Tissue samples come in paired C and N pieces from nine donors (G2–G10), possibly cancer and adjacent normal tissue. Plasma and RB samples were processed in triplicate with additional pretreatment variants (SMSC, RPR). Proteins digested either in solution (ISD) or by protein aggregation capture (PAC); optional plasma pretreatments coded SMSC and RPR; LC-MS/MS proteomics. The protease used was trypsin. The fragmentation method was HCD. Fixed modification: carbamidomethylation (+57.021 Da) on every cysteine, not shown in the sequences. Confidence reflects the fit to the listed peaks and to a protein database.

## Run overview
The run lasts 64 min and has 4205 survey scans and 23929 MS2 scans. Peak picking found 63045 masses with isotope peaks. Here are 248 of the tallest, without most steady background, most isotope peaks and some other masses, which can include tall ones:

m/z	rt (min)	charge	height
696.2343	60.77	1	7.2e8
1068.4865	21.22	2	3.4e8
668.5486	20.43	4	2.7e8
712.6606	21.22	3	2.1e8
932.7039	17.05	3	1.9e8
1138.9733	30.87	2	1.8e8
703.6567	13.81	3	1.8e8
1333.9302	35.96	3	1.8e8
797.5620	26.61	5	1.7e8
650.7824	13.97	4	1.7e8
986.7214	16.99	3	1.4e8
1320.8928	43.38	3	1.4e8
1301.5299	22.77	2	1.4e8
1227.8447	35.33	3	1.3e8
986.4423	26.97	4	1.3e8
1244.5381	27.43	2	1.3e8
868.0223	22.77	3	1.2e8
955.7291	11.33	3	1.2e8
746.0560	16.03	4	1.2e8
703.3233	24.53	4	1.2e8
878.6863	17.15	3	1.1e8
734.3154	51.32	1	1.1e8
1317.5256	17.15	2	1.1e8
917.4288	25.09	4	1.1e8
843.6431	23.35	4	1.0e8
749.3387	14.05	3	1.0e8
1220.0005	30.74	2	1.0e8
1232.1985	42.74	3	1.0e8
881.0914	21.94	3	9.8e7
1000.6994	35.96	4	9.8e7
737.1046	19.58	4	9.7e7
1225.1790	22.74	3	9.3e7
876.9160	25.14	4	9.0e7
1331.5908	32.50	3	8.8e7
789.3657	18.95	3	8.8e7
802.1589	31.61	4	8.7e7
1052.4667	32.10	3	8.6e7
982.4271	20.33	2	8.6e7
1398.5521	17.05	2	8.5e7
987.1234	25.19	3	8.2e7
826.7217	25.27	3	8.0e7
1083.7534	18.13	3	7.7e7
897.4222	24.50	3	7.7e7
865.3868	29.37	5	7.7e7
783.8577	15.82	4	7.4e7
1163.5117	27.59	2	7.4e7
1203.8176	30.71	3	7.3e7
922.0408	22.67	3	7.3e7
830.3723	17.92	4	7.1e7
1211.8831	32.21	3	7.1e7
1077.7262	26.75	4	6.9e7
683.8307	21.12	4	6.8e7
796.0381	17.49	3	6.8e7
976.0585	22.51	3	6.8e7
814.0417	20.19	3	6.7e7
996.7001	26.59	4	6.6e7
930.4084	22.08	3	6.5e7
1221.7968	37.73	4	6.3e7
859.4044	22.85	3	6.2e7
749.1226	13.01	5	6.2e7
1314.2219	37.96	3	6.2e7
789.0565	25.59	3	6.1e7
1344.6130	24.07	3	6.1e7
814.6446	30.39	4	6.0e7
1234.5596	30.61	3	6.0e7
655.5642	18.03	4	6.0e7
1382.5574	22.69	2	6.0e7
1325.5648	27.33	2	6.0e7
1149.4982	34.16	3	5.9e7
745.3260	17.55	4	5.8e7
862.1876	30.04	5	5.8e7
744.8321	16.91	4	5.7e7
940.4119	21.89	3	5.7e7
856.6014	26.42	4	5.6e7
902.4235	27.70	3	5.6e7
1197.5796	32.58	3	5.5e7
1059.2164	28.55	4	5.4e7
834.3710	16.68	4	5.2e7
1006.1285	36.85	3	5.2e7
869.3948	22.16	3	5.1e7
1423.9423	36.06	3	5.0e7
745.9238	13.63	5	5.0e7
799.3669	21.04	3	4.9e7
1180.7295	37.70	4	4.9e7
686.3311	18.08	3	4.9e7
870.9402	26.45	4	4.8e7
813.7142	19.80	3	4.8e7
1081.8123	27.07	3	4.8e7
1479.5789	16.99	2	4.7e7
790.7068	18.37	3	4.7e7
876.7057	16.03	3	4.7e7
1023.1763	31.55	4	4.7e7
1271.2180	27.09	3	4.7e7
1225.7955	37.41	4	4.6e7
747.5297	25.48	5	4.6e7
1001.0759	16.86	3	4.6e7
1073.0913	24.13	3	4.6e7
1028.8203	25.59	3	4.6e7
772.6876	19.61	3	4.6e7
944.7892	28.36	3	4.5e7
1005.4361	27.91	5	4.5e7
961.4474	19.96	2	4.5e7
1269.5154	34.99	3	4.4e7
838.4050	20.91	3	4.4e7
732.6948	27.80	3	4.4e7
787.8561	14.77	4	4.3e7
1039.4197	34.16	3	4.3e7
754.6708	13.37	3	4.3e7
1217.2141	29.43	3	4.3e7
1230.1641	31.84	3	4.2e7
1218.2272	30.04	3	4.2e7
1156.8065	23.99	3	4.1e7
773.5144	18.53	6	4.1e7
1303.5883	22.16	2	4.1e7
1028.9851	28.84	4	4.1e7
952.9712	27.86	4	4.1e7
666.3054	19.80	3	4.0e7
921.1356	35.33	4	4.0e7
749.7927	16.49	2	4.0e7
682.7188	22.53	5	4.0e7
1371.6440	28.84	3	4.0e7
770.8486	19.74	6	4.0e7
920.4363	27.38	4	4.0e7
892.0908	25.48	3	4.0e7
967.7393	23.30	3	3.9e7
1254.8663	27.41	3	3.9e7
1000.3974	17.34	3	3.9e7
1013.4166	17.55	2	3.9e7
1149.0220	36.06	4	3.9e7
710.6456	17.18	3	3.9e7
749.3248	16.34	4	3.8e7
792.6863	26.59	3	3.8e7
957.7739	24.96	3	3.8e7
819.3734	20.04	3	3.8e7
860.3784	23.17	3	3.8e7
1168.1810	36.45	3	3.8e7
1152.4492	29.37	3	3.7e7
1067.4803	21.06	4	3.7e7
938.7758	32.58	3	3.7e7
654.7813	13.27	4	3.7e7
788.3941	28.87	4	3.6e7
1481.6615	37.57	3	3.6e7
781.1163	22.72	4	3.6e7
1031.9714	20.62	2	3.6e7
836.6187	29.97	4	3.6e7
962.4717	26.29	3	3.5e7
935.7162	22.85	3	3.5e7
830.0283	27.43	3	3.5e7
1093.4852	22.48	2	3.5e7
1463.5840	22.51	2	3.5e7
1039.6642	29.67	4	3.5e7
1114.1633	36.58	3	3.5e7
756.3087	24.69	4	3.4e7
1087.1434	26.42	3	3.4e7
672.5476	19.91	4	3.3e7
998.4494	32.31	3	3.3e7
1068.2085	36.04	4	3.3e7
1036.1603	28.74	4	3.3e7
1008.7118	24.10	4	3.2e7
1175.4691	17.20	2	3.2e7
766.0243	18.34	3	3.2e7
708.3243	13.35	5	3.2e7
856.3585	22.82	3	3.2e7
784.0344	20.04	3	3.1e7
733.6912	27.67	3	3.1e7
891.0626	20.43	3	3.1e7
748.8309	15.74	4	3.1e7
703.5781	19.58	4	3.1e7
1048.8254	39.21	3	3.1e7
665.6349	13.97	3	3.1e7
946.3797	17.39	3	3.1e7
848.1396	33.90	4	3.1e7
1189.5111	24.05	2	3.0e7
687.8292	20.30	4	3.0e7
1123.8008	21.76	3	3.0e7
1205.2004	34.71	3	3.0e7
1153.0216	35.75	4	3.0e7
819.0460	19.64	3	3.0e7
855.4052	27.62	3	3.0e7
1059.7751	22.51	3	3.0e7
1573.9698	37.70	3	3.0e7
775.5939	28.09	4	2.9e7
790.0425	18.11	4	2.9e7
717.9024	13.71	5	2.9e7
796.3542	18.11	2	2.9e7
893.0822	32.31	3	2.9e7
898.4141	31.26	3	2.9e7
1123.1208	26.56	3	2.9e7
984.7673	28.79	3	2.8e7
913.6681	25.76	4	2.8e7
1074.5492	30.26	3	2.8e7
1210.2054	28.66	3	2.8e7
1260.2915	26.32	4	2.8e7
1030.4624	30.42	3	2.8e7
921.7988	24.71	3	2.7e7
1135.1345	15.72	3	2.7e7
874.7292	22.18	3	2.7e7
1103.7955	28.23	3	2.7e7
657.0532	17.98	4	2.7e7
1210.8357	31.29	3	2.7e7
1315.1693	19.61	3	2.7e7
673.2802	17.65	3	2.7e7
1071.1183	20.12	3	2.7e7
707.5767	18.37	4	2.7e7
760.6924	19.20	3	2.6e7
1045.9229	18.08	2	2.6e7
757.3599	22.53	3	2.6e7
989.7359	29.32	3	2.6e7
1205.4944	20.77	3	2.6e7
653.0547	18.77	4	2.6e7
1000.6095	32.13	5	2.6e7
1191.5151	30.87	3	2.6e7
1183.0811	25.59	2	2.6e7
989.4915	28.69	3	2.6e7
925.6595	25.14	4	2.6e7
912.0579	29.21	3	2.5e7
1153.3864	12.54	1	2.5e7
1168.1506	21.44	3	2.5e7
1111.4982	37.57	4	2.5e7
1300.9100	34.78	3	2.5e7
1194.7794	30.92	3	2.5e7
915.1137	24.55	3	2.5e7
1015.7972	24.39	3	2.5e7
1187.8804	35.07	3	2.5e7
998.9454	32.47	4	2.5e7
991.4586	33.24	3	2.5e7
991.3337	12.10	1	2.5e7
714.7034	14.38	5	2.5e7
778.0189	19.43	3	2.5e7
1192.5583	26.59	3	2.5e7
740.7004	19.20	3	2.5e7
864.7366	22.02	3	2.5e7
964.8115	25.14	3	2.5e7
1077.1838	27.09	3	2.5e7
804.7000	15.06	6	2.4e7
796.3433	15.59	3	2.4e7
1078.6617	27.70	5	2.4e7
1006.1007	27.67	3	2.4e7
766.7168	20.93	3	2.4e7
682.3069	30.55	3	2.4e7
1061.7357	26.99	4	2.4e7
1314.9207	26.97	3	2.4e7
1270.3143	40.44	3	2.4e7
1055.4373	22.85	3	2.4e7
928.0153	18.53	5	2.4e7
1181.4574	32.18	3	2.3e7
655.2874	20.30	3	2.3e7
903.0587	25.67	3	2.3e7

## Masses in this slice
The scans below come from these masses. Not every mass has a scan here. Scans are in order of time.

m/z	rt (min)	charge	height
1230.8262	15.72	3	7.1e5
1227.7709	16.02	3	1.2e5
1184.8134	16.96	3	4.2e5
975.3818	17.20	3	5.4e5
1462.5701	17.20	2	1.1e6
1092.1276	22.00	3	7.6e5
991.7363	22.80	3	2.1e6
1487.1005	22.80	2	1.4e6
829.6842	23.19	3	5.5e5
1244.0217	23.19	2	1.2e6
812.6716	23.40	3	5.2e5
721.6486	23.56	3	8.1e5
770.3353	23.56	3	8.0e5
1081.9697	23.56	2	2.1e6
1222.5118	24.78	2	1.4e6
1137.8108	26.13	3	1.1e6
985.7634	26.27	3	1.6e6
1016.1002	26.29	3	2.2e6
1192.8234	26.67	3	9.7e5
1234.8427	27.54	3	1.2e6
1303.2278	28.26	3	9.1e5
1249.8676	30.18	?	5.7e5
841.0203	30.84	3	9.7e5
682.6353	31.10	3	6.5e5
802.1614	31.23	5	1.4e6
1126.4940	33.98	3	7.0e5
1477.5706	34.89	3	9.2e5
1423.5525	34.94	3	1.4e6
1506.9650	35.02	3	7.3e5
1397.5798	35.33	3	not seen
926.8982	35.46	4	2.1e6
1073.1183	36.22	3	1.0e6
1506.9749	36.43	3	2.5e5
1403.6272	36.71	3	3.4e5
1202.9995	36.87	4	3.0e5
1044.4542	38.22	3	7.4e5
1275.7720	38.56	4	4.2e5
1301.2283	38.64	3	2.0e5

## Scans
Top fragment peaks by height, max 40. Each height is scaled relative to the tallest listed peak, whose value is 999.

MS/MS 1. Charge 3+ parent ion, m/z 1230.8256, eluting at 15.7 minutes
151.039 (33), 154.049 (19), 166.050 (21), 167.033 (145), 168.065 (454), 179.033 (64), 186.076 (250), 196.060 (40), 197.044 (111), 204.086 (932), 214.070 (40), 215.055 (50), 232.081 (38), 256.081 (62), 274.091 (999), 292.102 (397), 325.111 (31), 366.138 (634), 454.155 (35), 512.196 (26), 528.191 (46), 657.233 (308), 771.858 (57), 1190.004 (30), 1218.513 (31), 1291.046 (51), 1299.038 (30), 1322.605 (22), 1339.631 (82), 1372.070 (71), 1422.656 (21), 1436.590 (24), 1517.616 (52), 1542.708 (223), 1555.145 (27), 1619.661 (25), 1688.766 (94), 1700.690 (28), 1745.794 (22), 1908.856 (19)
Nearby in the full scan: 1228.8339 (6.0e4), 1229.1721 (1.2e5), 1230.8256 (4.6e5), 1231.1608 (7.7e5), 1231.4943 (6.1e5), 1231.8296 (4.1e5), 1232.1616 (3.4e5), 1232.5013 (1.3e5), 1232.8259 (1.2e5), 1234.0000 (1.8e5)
Marked peaks: nothing assigned
Best match: unknown

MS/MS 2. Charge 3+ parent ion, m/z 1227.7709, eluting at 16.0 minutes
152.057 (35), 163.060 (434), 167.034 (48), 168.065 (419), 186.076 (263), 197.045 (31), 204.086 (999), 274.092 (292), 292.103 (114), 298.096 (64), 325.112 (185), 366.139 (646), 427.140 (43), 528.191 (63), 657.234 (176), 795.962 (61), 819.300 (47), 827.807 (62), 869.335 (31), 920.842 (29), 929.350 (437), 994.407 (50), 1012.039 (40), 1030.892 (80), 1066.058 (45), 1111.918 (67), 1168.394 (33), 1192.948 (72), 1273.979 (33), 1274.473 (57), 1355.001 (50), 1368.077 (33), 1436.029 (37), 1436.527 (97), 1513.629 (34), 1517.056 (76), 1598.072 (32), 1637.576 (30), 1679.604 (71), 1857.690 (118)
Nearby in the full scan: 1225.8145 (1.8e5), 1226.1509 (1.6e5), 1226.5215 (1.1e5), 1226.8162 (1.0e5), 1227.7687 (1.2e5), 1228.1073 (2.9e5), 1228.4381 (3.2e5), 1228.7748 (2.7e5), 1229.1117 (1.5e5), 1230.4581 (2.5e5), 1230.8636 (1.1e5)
Marked peaks: nothing assigned
Best match: none found

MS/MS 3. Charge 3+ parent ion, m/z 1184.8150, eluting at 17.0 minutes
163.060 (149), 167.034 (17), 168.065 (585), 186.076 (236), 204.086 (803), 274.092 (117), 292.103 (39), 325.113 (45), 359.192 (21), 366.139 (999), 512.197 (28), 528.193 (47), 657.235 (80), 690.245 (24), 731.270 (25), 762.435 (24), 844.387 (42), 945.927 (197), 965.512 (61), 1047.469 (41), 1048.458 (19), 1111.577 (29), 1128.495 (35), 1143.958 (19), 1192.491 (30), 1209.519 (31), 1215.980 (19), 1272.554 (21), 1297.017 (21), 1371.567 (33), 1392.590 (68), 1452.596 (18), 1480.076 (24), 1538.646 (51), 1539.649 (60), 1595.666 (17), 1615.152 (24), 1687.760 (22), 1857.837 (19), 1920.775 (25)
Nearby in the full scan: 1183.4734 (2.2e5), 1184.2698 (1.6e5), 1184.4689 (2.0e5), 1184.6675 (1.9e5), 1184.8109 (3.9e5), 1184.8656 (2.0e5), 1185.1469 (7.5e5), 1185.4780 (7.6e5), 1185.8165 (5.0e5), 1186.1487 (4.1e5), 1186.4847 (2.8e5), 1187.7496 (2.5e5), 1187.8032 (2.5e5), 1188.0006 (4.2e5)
Marked peaks: nothing assigned
Best match: unknown

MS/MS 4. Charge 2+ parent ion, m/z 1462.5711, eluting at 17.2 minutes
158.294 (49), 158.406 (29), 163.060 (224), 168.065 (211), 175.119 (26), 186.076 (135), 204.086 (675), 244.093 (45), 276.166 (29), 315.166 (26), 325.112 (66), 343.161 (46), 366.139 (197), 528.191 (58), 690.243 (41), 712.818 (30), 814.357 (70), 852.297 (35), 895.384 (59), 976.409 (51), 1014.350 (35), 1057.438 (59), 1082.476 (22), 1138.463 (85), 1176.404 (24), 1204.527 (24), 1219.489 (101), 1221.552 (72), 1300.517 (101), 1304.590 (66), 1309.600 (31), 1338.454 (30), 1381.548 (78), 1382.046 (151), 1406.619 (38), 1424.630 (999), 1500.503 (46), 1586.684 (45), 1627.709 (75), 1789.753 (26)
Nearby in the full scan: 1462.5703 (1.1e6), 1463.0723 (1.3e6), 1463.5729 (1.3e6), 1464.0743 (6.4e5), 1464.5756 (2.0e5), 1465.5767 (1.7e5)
Marked peaks: y1 +R 175.119, y2 +T 276.166, b3 +DAG 244.093, b4 +V 343.161, a4 315.166, ox HexNAc-2H2O 168.065, ox HexNAc-H2O 186.076, ox HexNAc 204.086, ox HexHexNAc 366.139, ox Hex2HexNAc 528.191, Y1^2 712.818, Y2^2 814.357, Y3^2 895.384, Y4^2 976.409, Y5^2 1057.438, Y0 1221.552, Y1 1424.630, Y2 1627.709, Y3 1789.753
Best match: DAGVVCTN(+1702.58)ETR - fairly confident

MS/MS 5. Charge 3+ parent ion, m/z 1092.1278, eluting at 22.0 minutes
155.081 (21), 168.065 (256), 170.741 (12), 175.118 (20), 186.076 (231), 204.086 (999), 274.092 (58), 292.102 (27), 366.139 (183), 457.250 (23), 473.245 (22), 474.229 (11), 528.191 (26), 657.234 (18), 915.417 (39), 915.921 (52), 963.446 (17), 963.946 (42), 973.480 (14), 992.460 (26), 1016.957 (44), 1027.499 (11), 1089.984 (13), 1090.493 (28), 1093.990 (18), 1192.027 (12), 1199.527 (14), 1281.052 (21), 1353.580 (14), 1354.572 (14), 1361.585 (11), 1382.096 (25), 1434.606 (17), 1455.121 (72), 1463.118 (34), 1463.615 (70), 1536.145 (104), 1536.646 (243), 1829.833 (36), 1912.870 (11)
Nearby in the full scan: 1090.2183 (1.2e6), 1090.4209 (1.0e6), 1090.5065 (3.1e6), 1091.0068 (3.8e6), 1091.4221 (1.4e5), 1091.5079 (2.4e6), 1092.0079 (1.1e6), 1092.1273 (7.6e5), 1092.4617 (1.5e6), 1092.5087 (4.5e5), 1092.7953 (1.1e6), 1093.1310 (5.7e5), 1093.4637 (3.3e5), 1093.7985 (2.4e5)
Marked peaks: nothing assigned
Best match: unassigned

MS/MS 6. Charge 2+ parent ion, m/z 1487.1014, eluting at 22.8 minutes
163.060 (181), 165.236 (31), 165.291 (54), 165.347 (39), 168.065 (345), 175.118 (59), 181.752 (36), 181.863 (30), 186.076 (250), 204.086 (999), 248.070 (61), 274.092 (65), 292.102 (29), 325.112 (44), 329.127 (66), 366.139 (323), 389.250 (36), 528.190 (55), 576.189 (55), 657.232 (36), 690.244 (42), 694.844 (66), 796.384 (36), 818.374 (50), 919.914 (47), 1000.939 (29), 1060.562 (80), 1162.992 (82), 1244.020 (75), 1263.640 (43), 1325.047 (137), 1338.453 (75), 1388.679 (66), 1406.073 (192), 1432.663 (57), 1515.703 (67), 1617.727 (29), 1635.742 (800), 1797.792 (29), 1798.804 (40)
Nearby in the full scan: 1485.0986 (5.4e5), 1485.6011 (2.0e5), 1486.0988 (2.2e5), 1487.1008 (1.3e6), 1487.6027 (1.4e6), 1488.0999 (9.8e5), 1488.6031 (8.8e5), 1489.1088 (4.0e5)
Marked peaks: y1 +R 175.118, y3 +TI 389.250, b2 +SC 248.070, b5 +PAC 576.189, ox HexNAc-2H2O 168.065, ox HexNAc-H2O 186.076, ox HexNAc 204.086, ox HexHexNAc 366.139, ox Hex2HexNAc 528.190, Y1^2 818.374, Y2^2 919.914, Y3^2 1000.939, Y5^2 1162.992, Y0 1432.663, Y1 1635.742, internal CPA 329.127
Best match: SCPACPGSNITIR with an N-glycan of about 1541 Da, composition not settled - fairly confident

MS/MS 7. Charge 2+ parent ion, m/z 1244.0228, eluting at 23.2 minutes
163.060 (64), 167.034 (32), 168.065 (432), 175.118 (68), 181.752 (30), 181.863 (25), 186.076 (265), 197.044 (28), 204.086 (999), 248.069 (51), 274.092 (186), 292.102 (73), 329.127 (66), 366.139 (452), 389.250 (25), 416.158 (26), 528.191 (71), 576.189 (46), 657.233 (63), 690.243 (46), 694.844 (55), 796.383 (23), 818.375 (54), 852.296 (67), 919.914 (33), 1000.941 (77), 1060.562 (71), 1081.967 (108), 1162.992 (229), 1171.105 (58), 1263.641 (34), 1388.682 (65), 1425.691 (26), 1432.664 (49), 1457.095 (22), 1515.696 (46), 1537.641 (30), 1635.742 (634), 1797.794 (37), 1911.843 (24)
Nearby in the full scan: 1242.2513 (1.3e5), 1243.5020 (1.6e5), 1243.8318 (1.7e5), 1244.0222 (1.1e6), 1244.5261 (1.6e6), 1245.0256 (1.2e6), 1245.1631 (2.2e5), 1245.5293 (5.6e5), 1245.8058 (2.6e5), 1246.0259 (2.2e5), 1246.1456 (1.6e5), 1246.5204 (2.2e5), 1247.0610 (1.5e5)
Marked peaks: y1 +R 175.118, y3 +TI 389.250, b2 +SC 248.069, b4 +PA 416.158, b5 +C 576.189, ox HexNAc-2H2O 168.065, ox HexNAc-H2O 186.076, ox HexNAc 204.086, ox HexHexNAc 366.139, ox Hex2HexNAc 528.191, Y1^2 818.375, Y2^2 919.914, Y3^2 1000.941, Y4^2 1081.967, Y5^2 1162.992, Y0 1432.664, Y1 1635.742, internal CPA 329.127
Best match: SCPACPGSNITIR carrying about 1054 Da of N-glycan of unsettled composition - fairly confident

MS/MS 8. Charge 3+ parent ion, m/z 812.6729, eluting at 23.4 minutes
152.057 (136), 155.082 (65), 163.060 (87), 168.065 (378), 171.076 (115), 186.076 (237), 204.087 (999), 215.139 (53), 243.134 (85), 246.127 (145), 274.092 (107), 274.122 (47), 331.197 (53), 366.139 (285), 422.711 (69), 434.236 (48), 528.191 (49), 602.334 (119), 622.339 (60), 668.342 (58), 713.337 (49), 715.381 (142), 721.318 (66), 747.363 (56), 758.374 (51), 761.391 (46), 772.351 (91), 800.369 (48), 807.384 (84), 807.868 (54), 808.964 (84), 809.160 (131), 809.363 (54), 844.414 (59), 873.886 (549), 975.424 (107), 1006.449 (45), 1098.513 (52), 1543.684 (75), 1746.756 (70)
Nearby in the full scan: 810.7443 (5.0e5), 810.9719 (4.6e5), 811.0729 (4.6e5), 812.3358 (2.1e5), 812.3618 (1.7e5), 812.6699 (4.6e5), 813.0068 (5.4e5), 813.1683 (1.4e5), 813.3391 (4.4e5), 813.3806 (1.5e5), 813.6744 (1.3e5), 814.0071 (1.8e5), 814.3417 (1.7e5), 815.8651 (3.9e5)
Marked peaks: nothing assigned
Best match: no confident match

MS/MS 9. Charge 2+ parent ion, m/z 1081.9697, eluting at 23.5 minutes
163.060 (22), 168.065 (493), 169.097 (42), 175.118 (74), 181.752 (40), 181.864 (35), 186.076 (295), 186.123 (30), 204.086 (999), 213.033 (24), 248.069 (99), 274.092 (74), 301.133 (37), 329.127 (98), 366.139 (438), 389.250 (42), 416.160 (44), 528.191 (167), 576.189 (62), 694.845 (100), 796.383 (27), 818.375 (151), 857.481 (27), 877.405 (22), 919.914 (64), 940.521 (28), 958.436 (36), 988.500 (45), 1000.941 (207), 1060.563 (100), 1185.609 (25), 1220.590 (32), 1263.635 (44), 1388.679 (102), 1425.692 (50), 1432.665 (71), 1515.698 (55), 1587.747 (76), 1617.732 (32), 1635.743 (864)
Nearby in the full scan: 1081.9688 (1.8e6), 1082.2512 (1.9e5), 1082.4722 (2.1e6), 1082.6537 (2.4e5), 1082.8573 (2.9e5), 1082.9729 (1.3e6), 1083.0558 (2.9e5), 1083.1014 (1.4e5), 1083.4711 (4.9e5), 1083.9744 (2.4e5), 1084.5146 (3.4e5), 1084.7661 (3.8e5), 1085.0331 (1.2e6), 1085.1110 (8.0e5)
Marked peaks: y1 +R 175.118, y3 +TI 389.250, y8 857.481, y11 +PAC 1185.609, b2 +SC 248.069, b4 +PA 416.160, b5 +C 576.189, ox HexNAc-2H2O 168.065, ox HexNAc-H2O 186.076, ox HexNAc 204.086, ox HexHexNAc 366.139, ox Hex2HexNAc 528.191, Y1^2 818.375, Y2^2 919.914, Y3^2 1000.941, Y0 1432.665, Y1 1635.743, internal PA 169.097, internal CPA 329.127
Best match: SCPACPGSNITIR carrying about 730 Da of N-glycan of unsettled composition - fairly confident

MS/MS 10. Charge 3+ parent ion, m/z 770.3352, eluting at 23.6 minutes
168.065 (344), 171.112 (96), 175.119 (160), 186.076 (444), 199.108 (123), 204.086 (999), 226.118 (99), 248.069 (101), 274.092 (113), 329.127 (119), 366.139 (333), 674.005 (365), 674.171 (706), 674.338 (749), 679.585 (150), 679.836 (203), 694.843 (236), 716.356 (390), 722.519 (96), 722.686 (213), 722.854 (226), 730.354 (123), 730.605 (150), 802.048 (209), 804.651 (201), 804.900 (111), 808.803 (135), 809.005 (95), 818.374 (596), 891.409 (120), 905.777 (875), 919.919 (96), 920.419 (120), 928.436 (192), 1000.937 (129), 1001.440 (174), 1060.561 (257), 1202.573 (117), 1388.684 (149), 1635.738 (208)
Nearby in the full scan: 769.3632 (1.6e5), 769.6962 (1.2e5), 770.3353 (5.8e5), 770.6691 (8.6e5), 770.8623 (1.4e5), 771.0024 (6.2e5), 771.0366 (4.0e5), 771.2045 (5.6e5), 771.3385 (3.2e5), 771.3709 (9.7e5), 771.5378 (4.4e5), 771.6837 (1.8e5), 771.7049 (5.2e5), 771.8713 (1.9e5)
Marked peaks: nothing assigned
Best match: none found

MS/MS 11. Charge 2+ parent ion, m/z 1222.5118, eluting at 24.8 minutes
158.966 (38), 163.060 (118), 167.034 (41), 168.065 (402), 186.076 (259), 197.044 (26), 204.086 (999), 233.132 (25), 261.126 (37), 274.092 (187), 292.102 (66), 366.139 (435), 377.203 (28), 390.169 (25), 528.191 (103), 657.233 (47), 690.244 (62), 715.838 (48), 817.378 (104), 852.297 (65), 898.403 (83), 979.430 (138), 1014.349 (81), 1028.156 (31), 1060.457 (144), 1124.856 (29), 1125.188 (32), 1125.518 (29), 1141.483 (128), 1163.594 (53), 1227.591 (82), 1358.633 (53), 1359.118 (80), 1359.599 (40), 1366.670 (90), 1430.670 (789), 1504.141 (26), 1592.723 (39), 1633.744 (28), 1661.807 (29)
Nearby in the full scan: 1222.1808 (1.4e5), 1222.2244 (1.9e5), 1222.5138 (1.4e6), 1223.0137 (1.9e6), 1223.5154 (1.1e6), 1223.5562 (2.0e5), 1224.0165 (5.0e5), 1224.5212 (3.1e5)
Marked peaks: y3 +TEK 377.203, b2 +M(+15.99)L 261.126, b3 +E 390.169, a2 233.132, ox HexNAc-2H2O 168.065, ox HexNAc-H2O 186.076, ox HexNAc 204.086, ox HexHexNAc 366.139, ox Hex2HexNAc 528.191, Y1^2 715.838, Y2^2 817.378, Y3^2 898.403, Y4^2 979.430, Y5^2 1060.457, Y0 1227.591, Y1 1430.670, Y2 1633.744
Best match: M(+15.99)LEAYNLTEK with an N-glycan of about 1216 Da, composition not settled - fairly confident

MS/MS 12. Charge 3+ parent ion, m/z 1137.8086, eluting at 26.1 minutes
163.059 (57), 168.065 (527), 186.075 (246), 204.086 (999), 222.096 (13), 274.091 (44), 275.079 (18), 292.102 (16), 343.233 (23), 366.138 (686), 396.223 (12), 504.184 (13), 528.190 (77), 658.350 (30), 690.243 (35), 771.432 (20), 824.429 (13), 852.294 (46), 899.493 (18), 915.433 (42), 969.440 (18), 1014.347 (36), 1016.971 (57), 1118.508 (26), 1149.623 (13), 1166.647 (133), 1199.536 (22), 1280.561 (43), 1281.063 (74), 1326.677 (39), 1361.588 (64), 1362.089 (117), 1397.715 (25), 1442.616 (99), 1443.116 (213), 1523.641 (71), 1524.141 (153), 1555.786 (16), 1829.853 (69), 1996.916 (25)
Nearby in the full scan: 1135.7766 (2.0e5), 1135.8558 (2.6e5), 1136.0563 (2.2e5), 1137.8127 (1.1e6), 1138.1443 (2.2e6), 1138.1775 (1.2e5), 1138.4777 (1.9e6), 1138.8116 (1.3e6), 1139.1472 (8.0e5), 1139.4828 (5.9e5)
Marked peaks: y3 +PVK 343.233, y6 +SNN 658.350, y7 +L 771.432, y8 +Q 899.493, y11 +PGL 1166.647, y12 +C 1326.677, y13 +A 1397.715, y15 +SA 1555.786, b2 +NC 275.079, b5 +SAA 504.184, y11-NH3 1149.623, ox HexNAc-2H2O 168.065, ox HexNAc-H2O 186.075, ox HexNAc 204.086, ox HexHexNAc 366.138, ox Hex2HexNAc 528.190, Y0^2 915.433, Y1^2 1016.971, Y2^2 1118.508, Y3^2 1199.536, Y4^2 1280.561, Y5^2 1361.588, Y0 1829.853, internal PGLQ 396.223, Y4^2 isotope 1281.063, Y5^2 isotope 1362.089
Best match: NCSAACPGLQLSNNPVK with an N-glycan of about 1582 Da, composition not settled - fairly confident

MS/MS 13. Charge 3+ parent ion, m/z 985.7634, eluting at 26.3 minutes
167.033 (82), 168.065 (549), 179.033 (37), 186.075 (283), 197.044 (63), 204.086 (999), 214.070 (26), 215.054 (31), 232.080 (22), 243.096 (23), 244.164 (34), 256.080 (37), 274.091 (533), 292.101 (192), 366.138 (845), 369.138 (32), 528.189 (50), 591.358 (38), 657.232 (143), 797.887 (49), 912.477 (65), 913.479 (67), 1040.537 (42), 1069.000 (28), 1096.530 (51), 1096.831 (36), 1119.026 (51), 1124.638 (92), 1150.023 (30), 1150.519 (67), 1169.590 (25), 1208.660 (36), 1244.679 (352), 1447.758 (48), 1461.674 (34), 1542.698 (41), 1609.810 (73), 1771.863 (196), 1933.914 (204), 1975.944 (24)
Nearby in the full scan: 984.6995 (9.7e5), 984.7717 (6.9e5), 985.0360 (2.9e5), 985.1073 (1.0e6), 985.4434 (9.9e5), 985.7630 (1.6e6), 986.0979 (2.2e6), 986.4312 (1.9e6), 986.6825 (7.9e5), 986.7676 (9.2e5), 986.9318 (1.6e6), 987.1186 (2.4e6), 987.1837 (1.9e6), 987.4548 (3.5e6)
Marked peaks: nothing assigned
Best match: not identified

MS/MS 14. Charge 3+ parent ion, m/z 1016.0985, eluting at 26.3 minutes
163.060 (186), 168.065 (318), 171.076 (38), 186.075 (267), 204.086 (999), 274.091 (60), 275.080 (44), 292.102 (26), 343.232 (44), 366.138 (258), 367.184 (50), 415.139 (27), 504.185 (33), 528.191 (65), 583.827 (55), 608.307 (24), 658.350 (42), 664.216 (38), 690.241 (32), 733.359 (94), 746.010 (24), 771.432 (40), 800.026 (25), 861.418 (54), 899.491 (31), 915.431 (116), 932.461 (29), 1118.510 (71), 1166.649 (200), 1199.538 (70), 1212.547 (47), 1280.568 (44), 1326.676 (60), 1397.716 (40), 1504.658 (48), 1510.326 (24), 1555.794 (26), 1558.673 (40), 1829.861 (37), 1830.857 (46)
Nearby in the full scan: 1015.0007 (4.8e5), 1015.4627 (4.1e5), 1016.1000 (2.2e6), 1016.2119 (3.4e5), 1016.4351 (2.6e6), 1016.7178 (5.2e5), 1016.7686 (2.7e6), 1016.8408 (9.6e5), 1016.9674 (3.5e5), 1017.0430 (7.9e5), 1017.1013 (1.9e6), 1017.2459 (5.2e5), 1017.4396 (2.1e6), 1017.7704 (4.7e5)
Marked peaks: y3 +PVK 343.232, y6 +SNN 658.350, y7 +L 771.432, y8 +Q 899.491, y11 +PGL 1166.649, y11^2 583.827, y12 +C 1326.676, y13 +A 1397.716, y15 +SA 1555.794, b2 +NC 275.080, b5 +SAA 504.185, b6 +C 664.216, b4-H2O 415.139, ox HexNAc-2H2O 168.065, ox HexNAc-H2O 186.075, ox HexNAc 204.086, ox HexHexNAc 366.138, ox Hex2HexNAc 528.191, Y2^3 746.010, Y3^3 800.026, Y0^2 915.431, Y2^2 1118.510, Y3^2 1199.538, Y4^2 1280.568, Y0 1829.861, Y0 isotope 1830.857
Best match: NCSAACPGLQLSNNPVK with an N-glycan of about 1216 Da, composition not settled - fairly confident

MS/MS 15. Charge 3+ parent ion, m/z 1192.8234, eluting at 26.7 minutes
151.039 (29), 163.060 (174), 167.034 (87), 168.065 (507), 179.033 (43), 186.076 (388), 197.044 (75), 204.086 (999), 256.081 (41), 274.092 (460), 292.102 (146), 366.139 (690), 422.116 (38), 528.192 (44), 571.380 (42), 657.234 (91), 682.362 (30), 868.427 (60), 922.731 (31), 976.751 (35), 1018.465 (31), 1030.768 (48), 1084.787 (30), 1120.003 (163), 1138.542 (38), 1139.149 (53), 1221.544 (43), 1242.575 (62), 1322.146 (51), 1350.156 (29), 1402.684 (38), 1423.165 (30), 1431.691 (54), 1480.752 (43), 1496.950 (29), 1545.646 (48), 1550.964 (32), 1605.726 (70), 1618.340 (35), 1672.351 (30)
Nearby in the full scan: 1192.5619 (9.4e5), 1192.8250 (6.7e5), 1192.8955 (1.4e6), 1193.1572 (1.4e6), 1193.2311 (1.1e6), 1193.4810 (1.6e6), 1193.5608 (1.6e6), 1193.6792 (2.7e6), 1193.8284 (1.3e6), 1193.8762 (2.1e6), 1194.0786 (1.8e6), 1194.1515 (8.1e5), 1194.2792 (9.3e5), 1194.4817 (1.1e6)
Marked peaks: nothing assigned
Best match: none found

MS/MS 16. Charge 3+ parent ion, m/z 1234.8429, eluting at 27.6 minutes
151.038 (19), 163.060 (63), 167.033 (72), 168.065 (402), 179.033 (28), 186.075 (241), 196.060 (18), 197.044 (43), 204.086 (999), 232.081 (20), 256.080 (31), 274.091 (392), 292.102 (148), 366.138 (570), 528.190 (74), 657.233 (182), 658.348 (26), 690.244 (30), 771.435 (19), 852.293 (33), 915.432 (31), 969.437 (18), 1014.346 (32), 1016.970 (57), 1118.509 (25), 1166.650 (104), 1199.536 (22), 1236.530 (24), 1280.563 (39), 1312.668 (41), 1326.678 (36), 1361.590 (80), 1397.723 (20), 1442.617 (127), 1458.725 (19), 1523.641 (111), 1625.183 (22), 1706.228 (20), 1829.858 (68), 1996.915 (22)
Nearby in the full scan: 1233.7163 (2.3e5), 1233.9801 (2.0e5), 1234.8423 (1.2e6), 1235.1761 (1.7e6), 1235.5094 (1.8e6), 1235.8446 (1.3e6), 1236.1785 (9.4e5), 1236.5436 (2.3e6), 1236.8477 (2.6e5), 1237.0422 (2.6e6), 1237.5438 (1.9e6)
Marked peaks: y6 658.348, y7 +L 771.435, y11 1166.650, y12 +C 1326.678, y13 +A 1397.723, ox HexNAc-2H2O 168.065, ox HexNAc-H2O 186.075, ox HexNAc 204.086, ox NeuAc-H2O 274.091, ox NeuAc 292.102, ox HexHexNAc 366.138, ox Hex2HexNAc 528.190, ox HexHexNAcNeuAc 657.233, Y0^2 915.432, Y1^2 1016.970, Y2^2 1118.509, Y3^2 1199.536, Y4^2 1280.563, Y5^2 1361.590, Y0 1829.858
Best match: N(+1872.65)CSAACPGLQLSNNPVK - fairly confident

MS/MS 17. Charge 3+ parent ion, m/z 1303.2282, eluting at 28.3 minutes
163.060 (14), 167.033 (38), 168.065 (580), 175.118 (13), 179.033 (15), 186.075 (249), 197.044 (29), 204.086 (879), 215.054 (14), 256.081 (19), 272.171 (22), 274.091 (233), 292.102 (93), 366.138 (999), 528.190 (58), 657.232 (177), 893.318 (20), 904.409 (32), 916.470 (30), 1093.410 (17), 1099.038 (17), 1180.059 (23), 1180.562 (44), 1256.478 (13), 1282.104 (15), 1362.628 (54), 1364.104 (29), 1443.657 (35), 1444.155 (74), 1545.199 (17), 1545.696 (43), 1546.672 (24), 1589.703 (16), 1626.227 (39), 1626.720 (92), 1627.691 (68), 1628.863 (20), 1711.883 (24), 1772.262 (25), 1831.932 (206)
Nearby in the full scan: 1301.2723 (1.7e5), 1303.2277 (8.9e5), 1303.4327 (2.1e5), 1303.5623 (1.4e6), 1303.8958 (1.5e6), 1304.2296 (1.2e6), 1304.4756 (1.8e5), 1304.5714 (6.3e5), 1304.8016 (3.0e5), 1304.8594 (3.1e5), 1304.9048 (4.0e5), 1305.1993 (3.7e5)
Marked peaks: y1 +R 175.118, y2 +P 272.171, y8 904.409, ox HexNAc-2H2O 168.065, ox HexNAc-H2O 186.075, ox HexNAc 204.086, ox NeuAc-H2O 274.091, ox NeuAc 292.102, ox HexHexNAc 366.138, ox Hex2HexNAc 528.190, ox HexHexNAcNeuAc 657.232, Y1^2 916.470, Y3^2 1099.038, Y4^2 1180.059, Y0 1628.863, Y1 1831.932, Y4^2 isotope 1180.562
Best match: LLLTANVSSENNTPR, carrying an N-glycan of composition HexNAc5Hex6NeuAc1 (+2278.809 Da) at an undetermined site - fairly confident

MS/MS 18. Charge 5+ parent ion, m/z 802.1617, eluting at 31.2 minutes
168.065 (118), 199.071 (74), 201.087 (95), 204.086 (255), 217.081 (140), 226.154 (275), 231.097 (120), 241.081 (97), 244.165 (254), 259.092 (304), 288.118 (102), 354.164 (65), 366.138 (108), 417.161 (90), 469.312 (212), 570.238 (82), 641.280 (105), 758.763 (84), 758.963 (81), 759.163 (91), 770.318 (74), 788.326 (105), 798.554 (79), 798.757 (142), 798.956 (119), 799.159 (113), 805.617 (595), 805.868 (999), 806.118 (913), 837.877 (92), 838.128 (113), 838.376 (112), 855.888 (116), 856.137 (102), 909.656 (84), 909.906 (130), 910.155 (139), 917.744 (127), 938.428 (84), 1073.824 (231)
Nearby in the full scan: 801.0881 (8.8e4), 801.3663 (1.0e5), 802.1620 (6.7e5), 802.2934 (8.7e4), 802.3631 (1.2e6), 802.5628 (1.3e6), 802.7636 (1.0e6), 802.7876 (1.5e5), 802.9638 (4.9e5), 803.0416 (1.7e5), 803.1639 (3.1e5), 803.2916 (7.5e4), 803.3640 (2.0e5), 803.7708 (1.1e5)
Marked peaks: y2 +PK 244.165, y4 +PK 469.312, y24^3 917.744, y30^3 1073.824, b2 +EE 259.092, b7 788.326, y2-H2O 226.154, b2-H2O 241.081, b3-H2O 354.164, b5-H2O 570.238, b6-H2O 641.280, b7-H2O 770.318, b19-NH3^2 909.906, a2 231.097, p-H2O^5 798.554, p-NH3^5 798.757, internal SEA 288.118, internal SEAE 417.161, p-NH3^5 isotope 798.956, p-NH3^5 2nd isotope 799.159
Best match: EEISEAEPGGGSLGDGRPPEESAHEMMEEEEEIPKPK - tentative

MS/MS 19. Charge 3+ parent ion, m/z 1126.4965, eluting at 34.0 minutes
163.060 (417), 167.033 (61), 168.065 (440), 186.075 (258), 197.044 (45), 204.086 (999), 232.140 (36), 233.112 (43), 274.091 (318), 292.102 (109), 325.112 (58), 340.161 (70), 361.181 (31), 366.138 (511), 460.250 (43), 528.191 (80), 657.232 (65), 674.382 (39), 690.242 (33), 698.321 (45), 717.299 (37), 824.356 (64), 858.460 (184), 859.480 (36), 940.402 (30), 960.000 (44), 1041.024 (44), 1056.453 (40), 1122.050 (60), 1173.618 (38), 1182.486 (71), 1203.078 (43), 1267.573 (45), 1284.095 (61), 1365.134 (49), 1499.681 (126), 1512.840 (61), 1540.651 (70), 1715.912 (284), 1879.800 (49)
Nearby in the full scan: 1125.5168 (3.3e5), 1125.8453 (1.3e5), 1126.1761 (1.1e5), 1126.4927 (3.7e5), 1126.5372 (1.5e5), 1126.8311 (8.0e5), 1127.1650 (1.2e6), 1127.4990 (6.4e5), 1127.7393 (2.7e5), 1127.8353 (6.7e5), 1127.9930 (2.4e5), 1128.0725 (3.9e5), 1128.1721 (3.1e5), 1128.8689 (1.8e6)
Marked peaks: y2 +GR 232.140, y3 +E 361.181, y4 +V 460.250, y6 +TL 674.382, ox HexNAc-2H2O 168.065, ox HexNAc-H2O 186.075, ox HexNAc 204.086, ox HexHexNAc 366.138, ox Hex2HexNAc 528.191, Y1^2 858.460, Y2^2 960.000, Y3^2 1041.024, Y4^2 1122.050, Y5^2 1203.078, Y0 1512.840, Y1 1715.912
Best match: VDGQLVNLTLVEGR plus an N-glycan near 1865 Da; its composition is open - fairly confident

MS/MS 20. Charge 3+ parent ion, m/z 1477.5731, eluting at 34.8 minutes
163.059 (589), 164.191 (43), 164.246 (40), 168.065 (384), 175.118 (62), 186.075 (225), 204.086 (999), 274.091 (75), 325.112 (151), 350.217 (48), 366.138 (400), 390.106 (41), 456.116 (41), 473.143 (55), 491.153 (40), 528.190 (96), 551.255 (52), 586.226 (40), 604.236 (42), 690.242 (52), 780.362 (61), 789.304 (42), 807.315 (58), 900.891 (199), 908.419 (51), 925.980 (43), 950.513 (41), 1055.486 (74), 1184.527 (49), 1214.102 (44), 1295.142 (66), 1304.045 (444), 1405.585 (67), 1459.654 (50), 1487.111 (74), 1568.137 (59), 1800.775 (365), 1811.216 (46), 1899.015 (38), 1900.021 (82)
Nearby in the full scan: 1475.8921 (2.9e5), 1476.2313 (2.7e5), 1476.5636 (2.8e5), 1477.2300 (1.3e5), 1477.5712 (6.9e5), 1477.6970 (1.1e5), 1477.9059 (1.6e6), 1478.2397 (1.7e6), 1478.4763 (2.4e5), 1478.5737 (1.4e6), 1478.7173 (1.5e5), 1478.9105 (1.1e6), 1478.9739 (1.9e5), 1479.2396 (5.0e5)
Marked peaks: y1 +R 175.118, y4 +NFD 551.255, y6 +TQ 780.362, y7 +Q 908.419, y8 +F 1055.486, y9 +E 1184.527, y11 +FQ 1459.654, y14 +PED 1800.775, y14^2 900.891, b3 +CND 390.106, b4 +T 491.153, b5 +I 604.236, b4-H2O 473.143, b5-H2O 586.226, ox HexNAc-2H2O 168.065, ox HexNAc-H2O 186.075, ox HexNAc 204.086, ox HexHexNAc 366.138, ox Hex2HexNAc 528.190, Y1^2 1304.045, Y2^2 1405.585
Best match: CNDTIPEDFQEFQTQNFDR with an N-glycan of about 2027 Da, composition not settled - fairly confident

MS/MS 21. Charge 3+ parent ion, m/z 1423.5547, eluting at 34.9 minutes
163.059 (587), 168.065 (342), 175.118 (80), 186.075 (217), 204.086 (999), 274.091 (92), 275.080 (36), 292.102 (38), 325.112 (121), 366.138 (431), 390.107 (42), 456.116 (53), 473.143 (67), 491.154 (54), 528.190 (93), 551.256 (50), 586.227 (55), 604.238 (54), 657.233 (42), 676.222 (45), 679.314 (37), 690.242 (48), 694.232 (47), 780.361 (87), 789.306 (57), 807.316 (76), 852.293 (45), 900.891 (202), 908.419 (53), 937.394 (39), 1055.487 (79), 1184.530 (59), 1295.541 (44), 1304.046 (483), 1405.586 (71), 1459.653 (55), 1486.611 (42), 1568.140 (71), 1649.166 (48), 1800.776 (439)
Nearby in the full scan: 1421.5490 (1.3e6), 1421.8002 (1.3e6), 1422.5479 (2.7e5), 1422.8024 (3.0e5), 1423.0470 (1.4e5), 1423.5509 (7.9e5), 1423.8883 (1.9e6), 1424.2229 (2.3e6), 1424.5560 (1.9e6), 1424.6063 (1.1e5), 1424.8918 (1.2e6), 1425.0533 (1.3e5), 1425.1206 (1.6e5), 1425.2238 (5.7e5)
Marked peaks: y1 +R 175.118, y4 +NFD 551.256, y5 +Q 679.314, y6 +T 780.361, y7 +Q 908.419, y8 +F 1055.487, y9 +E 1184.530, y11 +FQ 1459.653, y14 +PED 1800.776, y14^2 900.891, b2 +CN 275.080, b3 +D 390.107, b4 +T 491.154, b5 +I 604.238, b4-H2O 473.143, b5-H2O 586.227, ox HexNAc-2H2O 168.065, ox HexNAc-H2O 186.075, ox HexNAc 204.086, ox HexHexNAc 366.138, ox Hex2HexNAc 528.190, Y2^3 937.394, Y1^2 1304.046, Y2^2 1405.586, Y3^2 1486.611
Best match: CNDTIPEDFQEFQTQNFDR plus an N-glycan near 1865 Da; its composition is open - fairly confident

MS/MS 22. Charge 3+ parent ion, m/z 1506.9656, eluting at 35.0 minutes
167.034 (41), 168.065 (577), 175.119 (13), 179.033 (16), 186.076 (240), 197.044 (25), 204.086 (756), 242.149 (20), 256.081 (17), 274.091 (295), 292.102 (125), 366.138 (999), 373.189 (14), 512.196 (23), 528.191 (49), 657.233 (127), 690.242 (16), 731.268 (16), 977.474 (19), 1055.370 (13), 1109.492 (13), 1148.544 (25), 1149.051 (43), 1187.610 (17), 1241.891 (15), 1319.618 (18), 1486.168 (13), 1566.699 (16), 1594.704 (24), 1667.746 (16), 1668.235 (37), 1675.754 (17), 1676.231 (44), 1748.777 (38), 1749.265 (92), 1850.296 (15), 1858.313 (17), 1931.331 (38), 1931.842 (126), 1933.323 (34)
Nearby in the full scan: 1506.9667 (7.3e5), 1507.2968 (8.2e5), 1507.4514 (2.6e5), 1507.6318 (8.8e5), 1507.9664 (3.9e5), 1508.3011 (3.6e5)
Marked peaks: nothing assigned
Best match: no reliable match

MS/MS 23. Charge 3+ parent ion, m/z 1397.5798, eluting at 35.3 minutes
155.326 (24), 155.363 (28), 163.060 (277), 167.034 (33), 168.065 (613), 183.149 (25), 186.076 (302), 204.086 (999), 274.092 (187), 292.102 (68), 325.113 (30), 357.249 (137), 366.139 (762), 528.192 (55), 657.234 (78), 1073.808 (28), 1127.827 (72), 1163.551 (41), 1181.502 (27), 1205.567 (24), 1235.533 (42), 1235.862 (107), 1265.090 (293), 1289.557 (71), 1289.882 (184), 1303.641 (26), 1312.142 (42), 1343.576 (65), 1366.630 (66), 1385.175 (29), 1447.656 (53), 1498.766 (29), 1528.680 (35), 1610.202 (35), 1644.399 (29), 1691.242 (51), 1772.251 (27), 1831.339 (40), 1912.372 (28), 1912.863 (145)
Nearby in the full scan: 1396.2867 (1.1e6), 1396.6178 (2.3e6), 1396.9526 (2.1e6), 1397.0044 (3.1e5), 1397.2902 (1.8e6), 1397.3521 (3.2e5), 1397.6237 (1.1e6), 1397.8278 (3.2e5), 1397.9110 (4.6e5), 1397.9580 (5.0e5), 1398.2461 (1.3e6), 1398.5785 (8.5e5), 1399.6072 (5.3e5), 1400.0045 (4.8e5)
Marked peaks: nothing assigned
Best match: unknown

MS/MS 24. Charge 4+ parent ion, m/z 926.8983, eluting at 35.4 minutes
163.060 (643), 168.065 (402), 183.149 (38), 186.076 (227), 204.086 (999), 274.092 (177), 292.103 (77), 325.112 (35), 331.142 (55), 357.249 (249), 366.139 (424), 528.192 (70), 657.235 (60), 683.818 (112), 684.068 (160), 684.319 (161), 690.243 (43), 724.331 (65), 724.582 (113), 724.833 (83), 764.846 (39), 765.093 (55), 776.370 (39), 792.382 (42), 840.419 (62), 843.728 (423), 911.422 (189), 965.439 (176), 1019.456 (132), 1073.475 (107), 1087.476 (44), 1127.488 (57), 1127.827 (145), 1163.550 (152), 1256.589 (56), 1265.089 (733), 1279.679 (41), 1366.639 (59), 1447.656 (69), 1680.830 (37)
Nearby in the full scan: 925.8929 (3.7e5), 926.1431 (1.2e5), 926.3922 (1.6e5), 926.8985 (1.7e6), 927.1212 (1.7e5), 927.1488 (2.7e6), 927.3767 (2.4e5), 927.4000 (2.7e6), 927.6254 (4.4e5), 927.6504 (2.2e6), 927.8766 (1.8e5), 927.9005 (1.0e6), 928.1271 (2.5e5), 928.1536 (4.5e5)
Marked peaks: nothing assigned
Best match: none found

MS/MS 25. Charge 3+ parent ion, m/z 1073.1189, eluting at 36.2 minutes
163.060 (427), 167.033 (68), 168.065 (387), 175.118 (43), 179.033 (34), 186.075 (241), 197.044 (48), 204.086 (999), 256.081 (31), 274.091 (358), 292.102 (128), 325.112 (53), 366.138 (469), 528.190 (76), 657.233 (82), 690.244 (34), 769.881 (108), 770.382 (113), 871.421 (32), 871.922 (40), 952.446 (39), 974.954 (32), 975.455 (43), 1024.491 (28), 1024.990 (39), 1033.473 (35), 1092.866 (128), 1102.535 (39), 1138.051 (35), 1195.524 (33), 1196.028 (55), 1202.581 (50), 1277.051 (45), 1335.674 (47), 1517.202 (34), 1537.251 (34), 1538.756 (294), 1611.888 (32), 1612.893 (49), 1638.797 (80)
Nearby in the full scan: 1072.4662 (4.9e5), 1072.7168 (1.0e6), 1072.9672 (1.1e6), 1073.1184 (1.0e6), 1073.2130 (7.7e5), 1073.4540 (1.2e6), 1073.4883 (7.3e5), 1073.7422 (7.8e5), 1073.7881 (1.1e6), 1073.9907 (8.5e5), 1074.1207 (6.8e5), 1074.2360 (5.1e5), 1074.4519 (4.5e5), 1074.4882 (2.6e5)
Marked peaks: nothing assigned
Best match: unassigned

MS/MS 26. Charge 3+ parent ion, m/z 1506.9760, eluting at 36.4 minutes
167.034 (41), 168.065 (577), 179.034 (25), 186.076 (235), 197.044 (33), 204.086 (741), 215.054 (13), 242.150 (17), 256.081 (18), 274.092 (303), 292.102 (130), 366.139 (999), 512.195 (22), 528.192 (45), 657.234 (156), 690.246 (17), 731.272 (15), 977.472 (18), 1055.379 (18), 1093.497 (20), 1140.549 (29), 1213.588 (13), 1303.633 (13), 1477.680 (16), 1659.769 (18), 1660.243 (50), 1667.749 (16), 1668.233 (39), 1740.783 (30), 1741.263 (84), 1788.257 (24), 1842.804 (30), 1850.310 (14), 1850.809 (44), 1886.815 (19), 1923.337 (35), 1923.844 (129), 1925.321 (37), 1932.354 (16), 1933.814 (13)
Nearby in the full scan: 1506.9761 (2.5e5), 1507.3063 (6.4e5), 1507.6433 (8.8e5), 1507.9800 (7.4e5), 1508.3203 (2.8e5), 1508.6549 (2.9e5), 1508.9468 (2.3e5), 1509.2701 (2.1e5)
Marked peaks: nothing assigned
Best match: none found

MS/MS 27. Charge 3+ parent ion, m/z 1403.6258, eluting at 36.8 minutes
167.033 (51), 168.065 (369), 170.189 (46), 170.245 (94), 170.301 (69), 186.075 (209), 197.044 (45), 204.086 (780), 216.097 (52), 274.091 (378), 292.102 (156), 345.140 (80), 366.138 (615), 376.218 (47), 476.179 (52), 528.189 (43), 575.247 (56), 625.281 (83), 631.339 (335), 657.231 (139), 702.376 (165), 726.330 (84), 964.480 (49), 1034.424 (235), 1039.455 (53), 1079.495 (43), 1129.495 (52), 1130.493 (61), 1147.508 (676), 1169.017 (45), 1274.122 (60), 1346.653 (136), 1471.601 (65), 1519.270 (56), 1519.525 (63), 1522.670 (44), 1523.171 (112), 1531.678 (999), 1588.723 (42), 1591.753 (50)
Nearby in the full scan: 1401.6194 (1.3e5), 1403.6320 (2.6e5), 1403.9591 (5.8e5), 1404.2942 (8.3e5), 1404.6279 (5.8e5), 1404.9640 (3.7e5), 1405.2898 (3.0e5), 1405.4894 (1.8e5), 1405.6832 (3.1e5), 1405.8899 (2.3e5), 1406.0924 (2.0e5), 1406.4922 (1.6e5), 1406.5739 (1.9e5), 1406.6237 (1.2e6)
Marked peaks: y3 +TQK 376.218, y6 +PGT 631.339, y7 +A 702.376, y10 +DFD 1079.495, y13 +PVA 1346.653, y16 +GST 1591.753, y23^2 1169.017, y30^2 1531.678, b2 +SQ 216.097, b3 +E 345.140, b4 +M 476.179, b5 +V 575.247, b9 1034.424, b10 +I 1147.508, y30-H2O^2 1522.670, y30-NH3^2 1523.171, b10-H2O 1129.495, internal PPDSVE 625.281, b10-H2O isotope 1130.493
Best match: SQEMVMEQAIPPDSVETPTDSETDGSTPVADFDAPGTTQK - fairly confident

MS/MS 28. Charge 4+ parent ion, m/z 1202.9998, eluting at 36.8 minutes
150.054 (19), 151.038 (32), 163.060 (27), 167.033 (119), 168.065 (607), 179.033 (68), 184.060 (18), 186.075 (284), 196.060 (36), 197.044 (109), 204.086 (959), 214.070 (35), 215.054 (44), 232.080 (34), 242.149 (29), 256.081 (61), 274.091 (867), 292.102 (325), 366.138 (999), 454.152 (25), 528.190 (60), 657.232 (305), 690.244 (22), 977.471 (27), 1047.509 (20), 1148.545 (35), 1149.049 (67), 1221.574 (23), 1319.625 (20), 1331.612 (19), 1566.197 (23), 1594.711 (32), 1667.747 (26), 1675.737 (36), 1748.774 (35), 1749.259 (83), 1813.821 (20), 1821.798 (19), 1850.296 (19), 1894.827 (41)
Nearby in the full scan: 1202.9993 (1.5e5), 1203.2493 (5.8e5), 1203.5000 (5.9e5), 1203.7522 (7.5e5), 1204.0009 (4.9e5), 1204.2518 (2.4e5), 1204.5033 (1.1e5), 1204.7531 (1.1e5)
Marked peaks: nothing assigned
Best match: unknown

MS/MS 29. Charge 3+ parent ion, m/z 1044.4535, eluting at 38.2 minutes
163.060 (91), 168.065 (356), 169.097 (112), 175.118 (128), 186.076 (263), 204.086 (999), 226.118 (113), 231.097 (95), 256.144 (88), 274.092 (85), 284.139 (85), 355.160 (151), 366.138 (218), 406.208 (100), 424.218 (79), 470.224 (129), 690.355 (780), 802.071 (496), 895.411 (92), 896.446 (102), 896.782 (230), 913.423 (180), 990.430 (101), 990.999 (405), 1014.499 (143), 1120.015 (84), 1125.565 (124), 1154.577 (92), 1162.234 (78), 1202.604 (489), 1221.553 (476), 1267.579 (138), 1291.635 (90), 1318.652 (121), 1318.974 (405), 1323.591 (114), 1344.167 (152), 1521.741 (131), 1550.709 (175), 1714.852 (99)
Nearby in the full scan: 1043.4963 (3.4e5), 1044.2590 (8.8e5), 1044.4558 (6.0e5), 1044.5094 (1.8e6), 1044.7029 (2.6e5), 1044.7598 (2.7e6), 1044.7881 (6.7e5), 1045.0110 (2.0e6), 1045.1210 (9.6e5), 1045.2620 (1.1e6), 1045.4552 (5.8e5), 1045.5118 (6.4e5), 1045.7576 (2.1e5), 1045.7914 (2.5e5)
Marked peaks: nothing assigned
Best match: unidentified

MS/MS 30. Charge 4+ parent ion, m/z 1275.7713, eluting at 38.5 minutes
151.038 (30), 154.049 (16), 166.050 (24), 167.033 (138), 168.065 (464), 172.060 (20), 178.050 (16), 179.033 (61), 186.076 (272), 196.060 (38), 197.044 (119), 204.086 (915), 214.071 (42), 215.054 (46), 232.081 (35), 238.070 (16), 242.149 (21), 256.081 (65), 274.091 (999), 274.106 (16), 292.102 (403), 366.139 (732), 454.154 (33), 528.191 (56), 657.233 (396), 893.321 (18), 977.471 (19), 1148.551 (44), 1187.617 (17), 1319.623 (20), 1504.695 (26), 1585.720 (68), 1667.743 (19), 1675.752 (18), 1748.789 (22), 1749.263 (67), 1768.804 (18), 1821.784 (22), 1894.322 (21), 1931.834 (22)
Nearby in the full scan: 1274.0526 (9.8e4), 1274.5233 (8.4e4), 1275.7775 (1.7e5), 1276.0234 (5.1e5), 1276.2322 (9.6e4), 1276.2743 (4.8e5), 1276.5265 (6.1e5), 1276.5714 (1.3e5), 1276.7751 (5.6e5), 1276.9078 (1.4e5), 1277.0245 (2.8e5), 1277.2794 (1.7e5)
Marked peaks: nothing assigned
Best match: none found

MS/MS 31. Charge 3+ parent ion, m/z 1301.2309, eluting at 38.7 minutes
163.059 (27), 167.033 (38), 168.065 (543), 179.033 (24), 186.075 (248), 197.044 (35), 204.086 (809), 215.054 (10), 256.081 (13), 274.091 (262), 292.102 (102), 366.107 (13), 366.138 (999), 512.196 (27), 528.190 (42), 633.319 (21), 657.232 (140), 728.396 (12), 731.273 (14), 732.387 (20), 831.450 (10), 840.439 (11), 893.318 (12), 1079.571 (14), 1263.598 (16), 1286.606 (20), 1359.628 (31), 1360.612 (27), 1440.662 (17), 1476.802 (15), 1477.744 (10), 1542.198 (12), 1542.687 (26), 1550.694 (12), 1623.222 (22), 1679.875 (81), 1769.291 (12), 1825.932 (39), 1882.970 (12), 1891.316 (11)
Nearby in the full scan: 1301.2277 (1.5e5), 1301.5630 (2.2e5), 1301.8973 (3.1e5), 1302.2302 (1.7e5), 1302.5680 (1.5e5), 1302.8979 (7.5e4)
Marked peaks: y6 633.319, y7 +V 732.387, y8 +V 831.450, y10 +TF 1079.571, b7-NH3 728.396, ox HexNAc-2H2O 168.065, ox HexNAc-H2O 186.075, ox HexNAc 204.086, ox NeuAc-H2O 274.091, ox NeuAc 292.102, ox HexHexNAc 366.138, ox HexHexNAcFuc 512.196, ox Hex2HexNAc 528.190, ox HexHexNAcNeuAc 657.232, Y1^2 840.439, Y0 1476.802, Y1 1679.875, Y1+Fuc 1825.932, Y2 1882.970
Best match: VAN(+2424.87)LTFVVNSLDGK - fairly confident

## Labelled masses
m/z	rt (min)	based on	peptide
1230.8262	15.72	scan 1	unknown
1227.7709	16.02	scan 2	unknown
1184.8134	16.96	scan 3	unknown
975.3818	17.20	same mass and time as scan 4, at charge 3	DAGVVCTN(+1702.58)ETR
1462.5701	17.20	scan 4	DAGVVCTN(+1702.58)ETR
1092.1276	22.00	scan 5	unknown
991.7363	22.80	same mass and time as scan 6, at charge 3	SCPACPGSNITIR carrying about 1541 Da of N-glycan of unsettled composition
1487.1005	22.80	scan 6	SCPACPGSNITIR, glycosylated (about 1541 Da of glycan, composition uncertain)
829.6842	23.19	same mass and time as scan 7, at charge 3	SCPACPGSNITIR plus an N-glycan near 1054 Da; its composition is open
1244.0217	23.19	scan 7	SCPACPGSNITIR with an N-glycan of about 1054 Da, composition not settled
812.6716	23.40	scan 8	unknown
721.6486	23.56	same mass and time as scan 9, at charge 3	SCPACPGSNITIR with an N-glycan of about 730 Da, composition not settled
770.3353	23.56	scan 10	unknown
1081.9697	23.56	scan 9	SCPACPGSNITIR plus an N-glycan near 730 Da; its composition is open
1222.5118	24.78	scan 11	M(+15.99)LEAYNLTEK, glycosylated (about 1216 Da of glycan, composition uncertain)
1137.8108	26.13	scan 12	NCSAACPGLQLSNNPVK with an N-glycan of about 1582 Da, composition not settled
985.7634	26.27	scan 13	unknown
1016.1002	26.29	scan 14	NCSAACPGLQLSNNPVK with an N-glycan of about 1216 Da, composition not settled
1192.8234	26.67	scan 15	unknown
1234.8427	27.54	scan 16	N(+1872.65)CSAACPGLQLSNNPVK
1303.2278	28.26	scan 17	LLLTANVSSENNTPR plus an N-glycan of composition HexNAc5Hex6NeuAc1 (+2278.809 Da), site not determined
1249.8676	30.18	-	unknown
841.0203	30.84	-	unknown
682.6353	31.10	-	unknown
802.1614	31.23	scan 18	EEISEAEPGGGSLGDGRPPEESAHEMMEEEEEIPKPK (uncertain)
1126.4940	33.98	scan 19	VDGQLVNLTLVEGR with an N-glycan of about 1865 Da, composition not settled
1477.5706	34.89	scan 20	CNDTIPEDFQEFQTQNFDR carrying about 2027 Da of N-glycan of unsettled composition
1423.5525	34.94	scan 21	CNDTIPEDFQEFQTQNFDR with an N-glycan of about 1865 Da, composition not settled
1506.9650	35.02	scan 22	unknown
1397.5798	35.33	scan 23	unknown
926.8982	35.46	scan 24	unknown
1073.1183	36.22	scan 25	unknown
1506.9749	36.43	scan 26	unknown
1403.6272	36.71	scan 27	SQEMVMEQAIPPDSVETPTDSETDGSTPVADFDAPGTTQK
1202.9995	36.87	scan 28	unknown
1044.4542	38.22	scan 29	unknown
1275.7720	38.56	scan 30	unknown
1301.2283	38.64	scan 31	VAN(+2424.87)LTFVVNSLDGK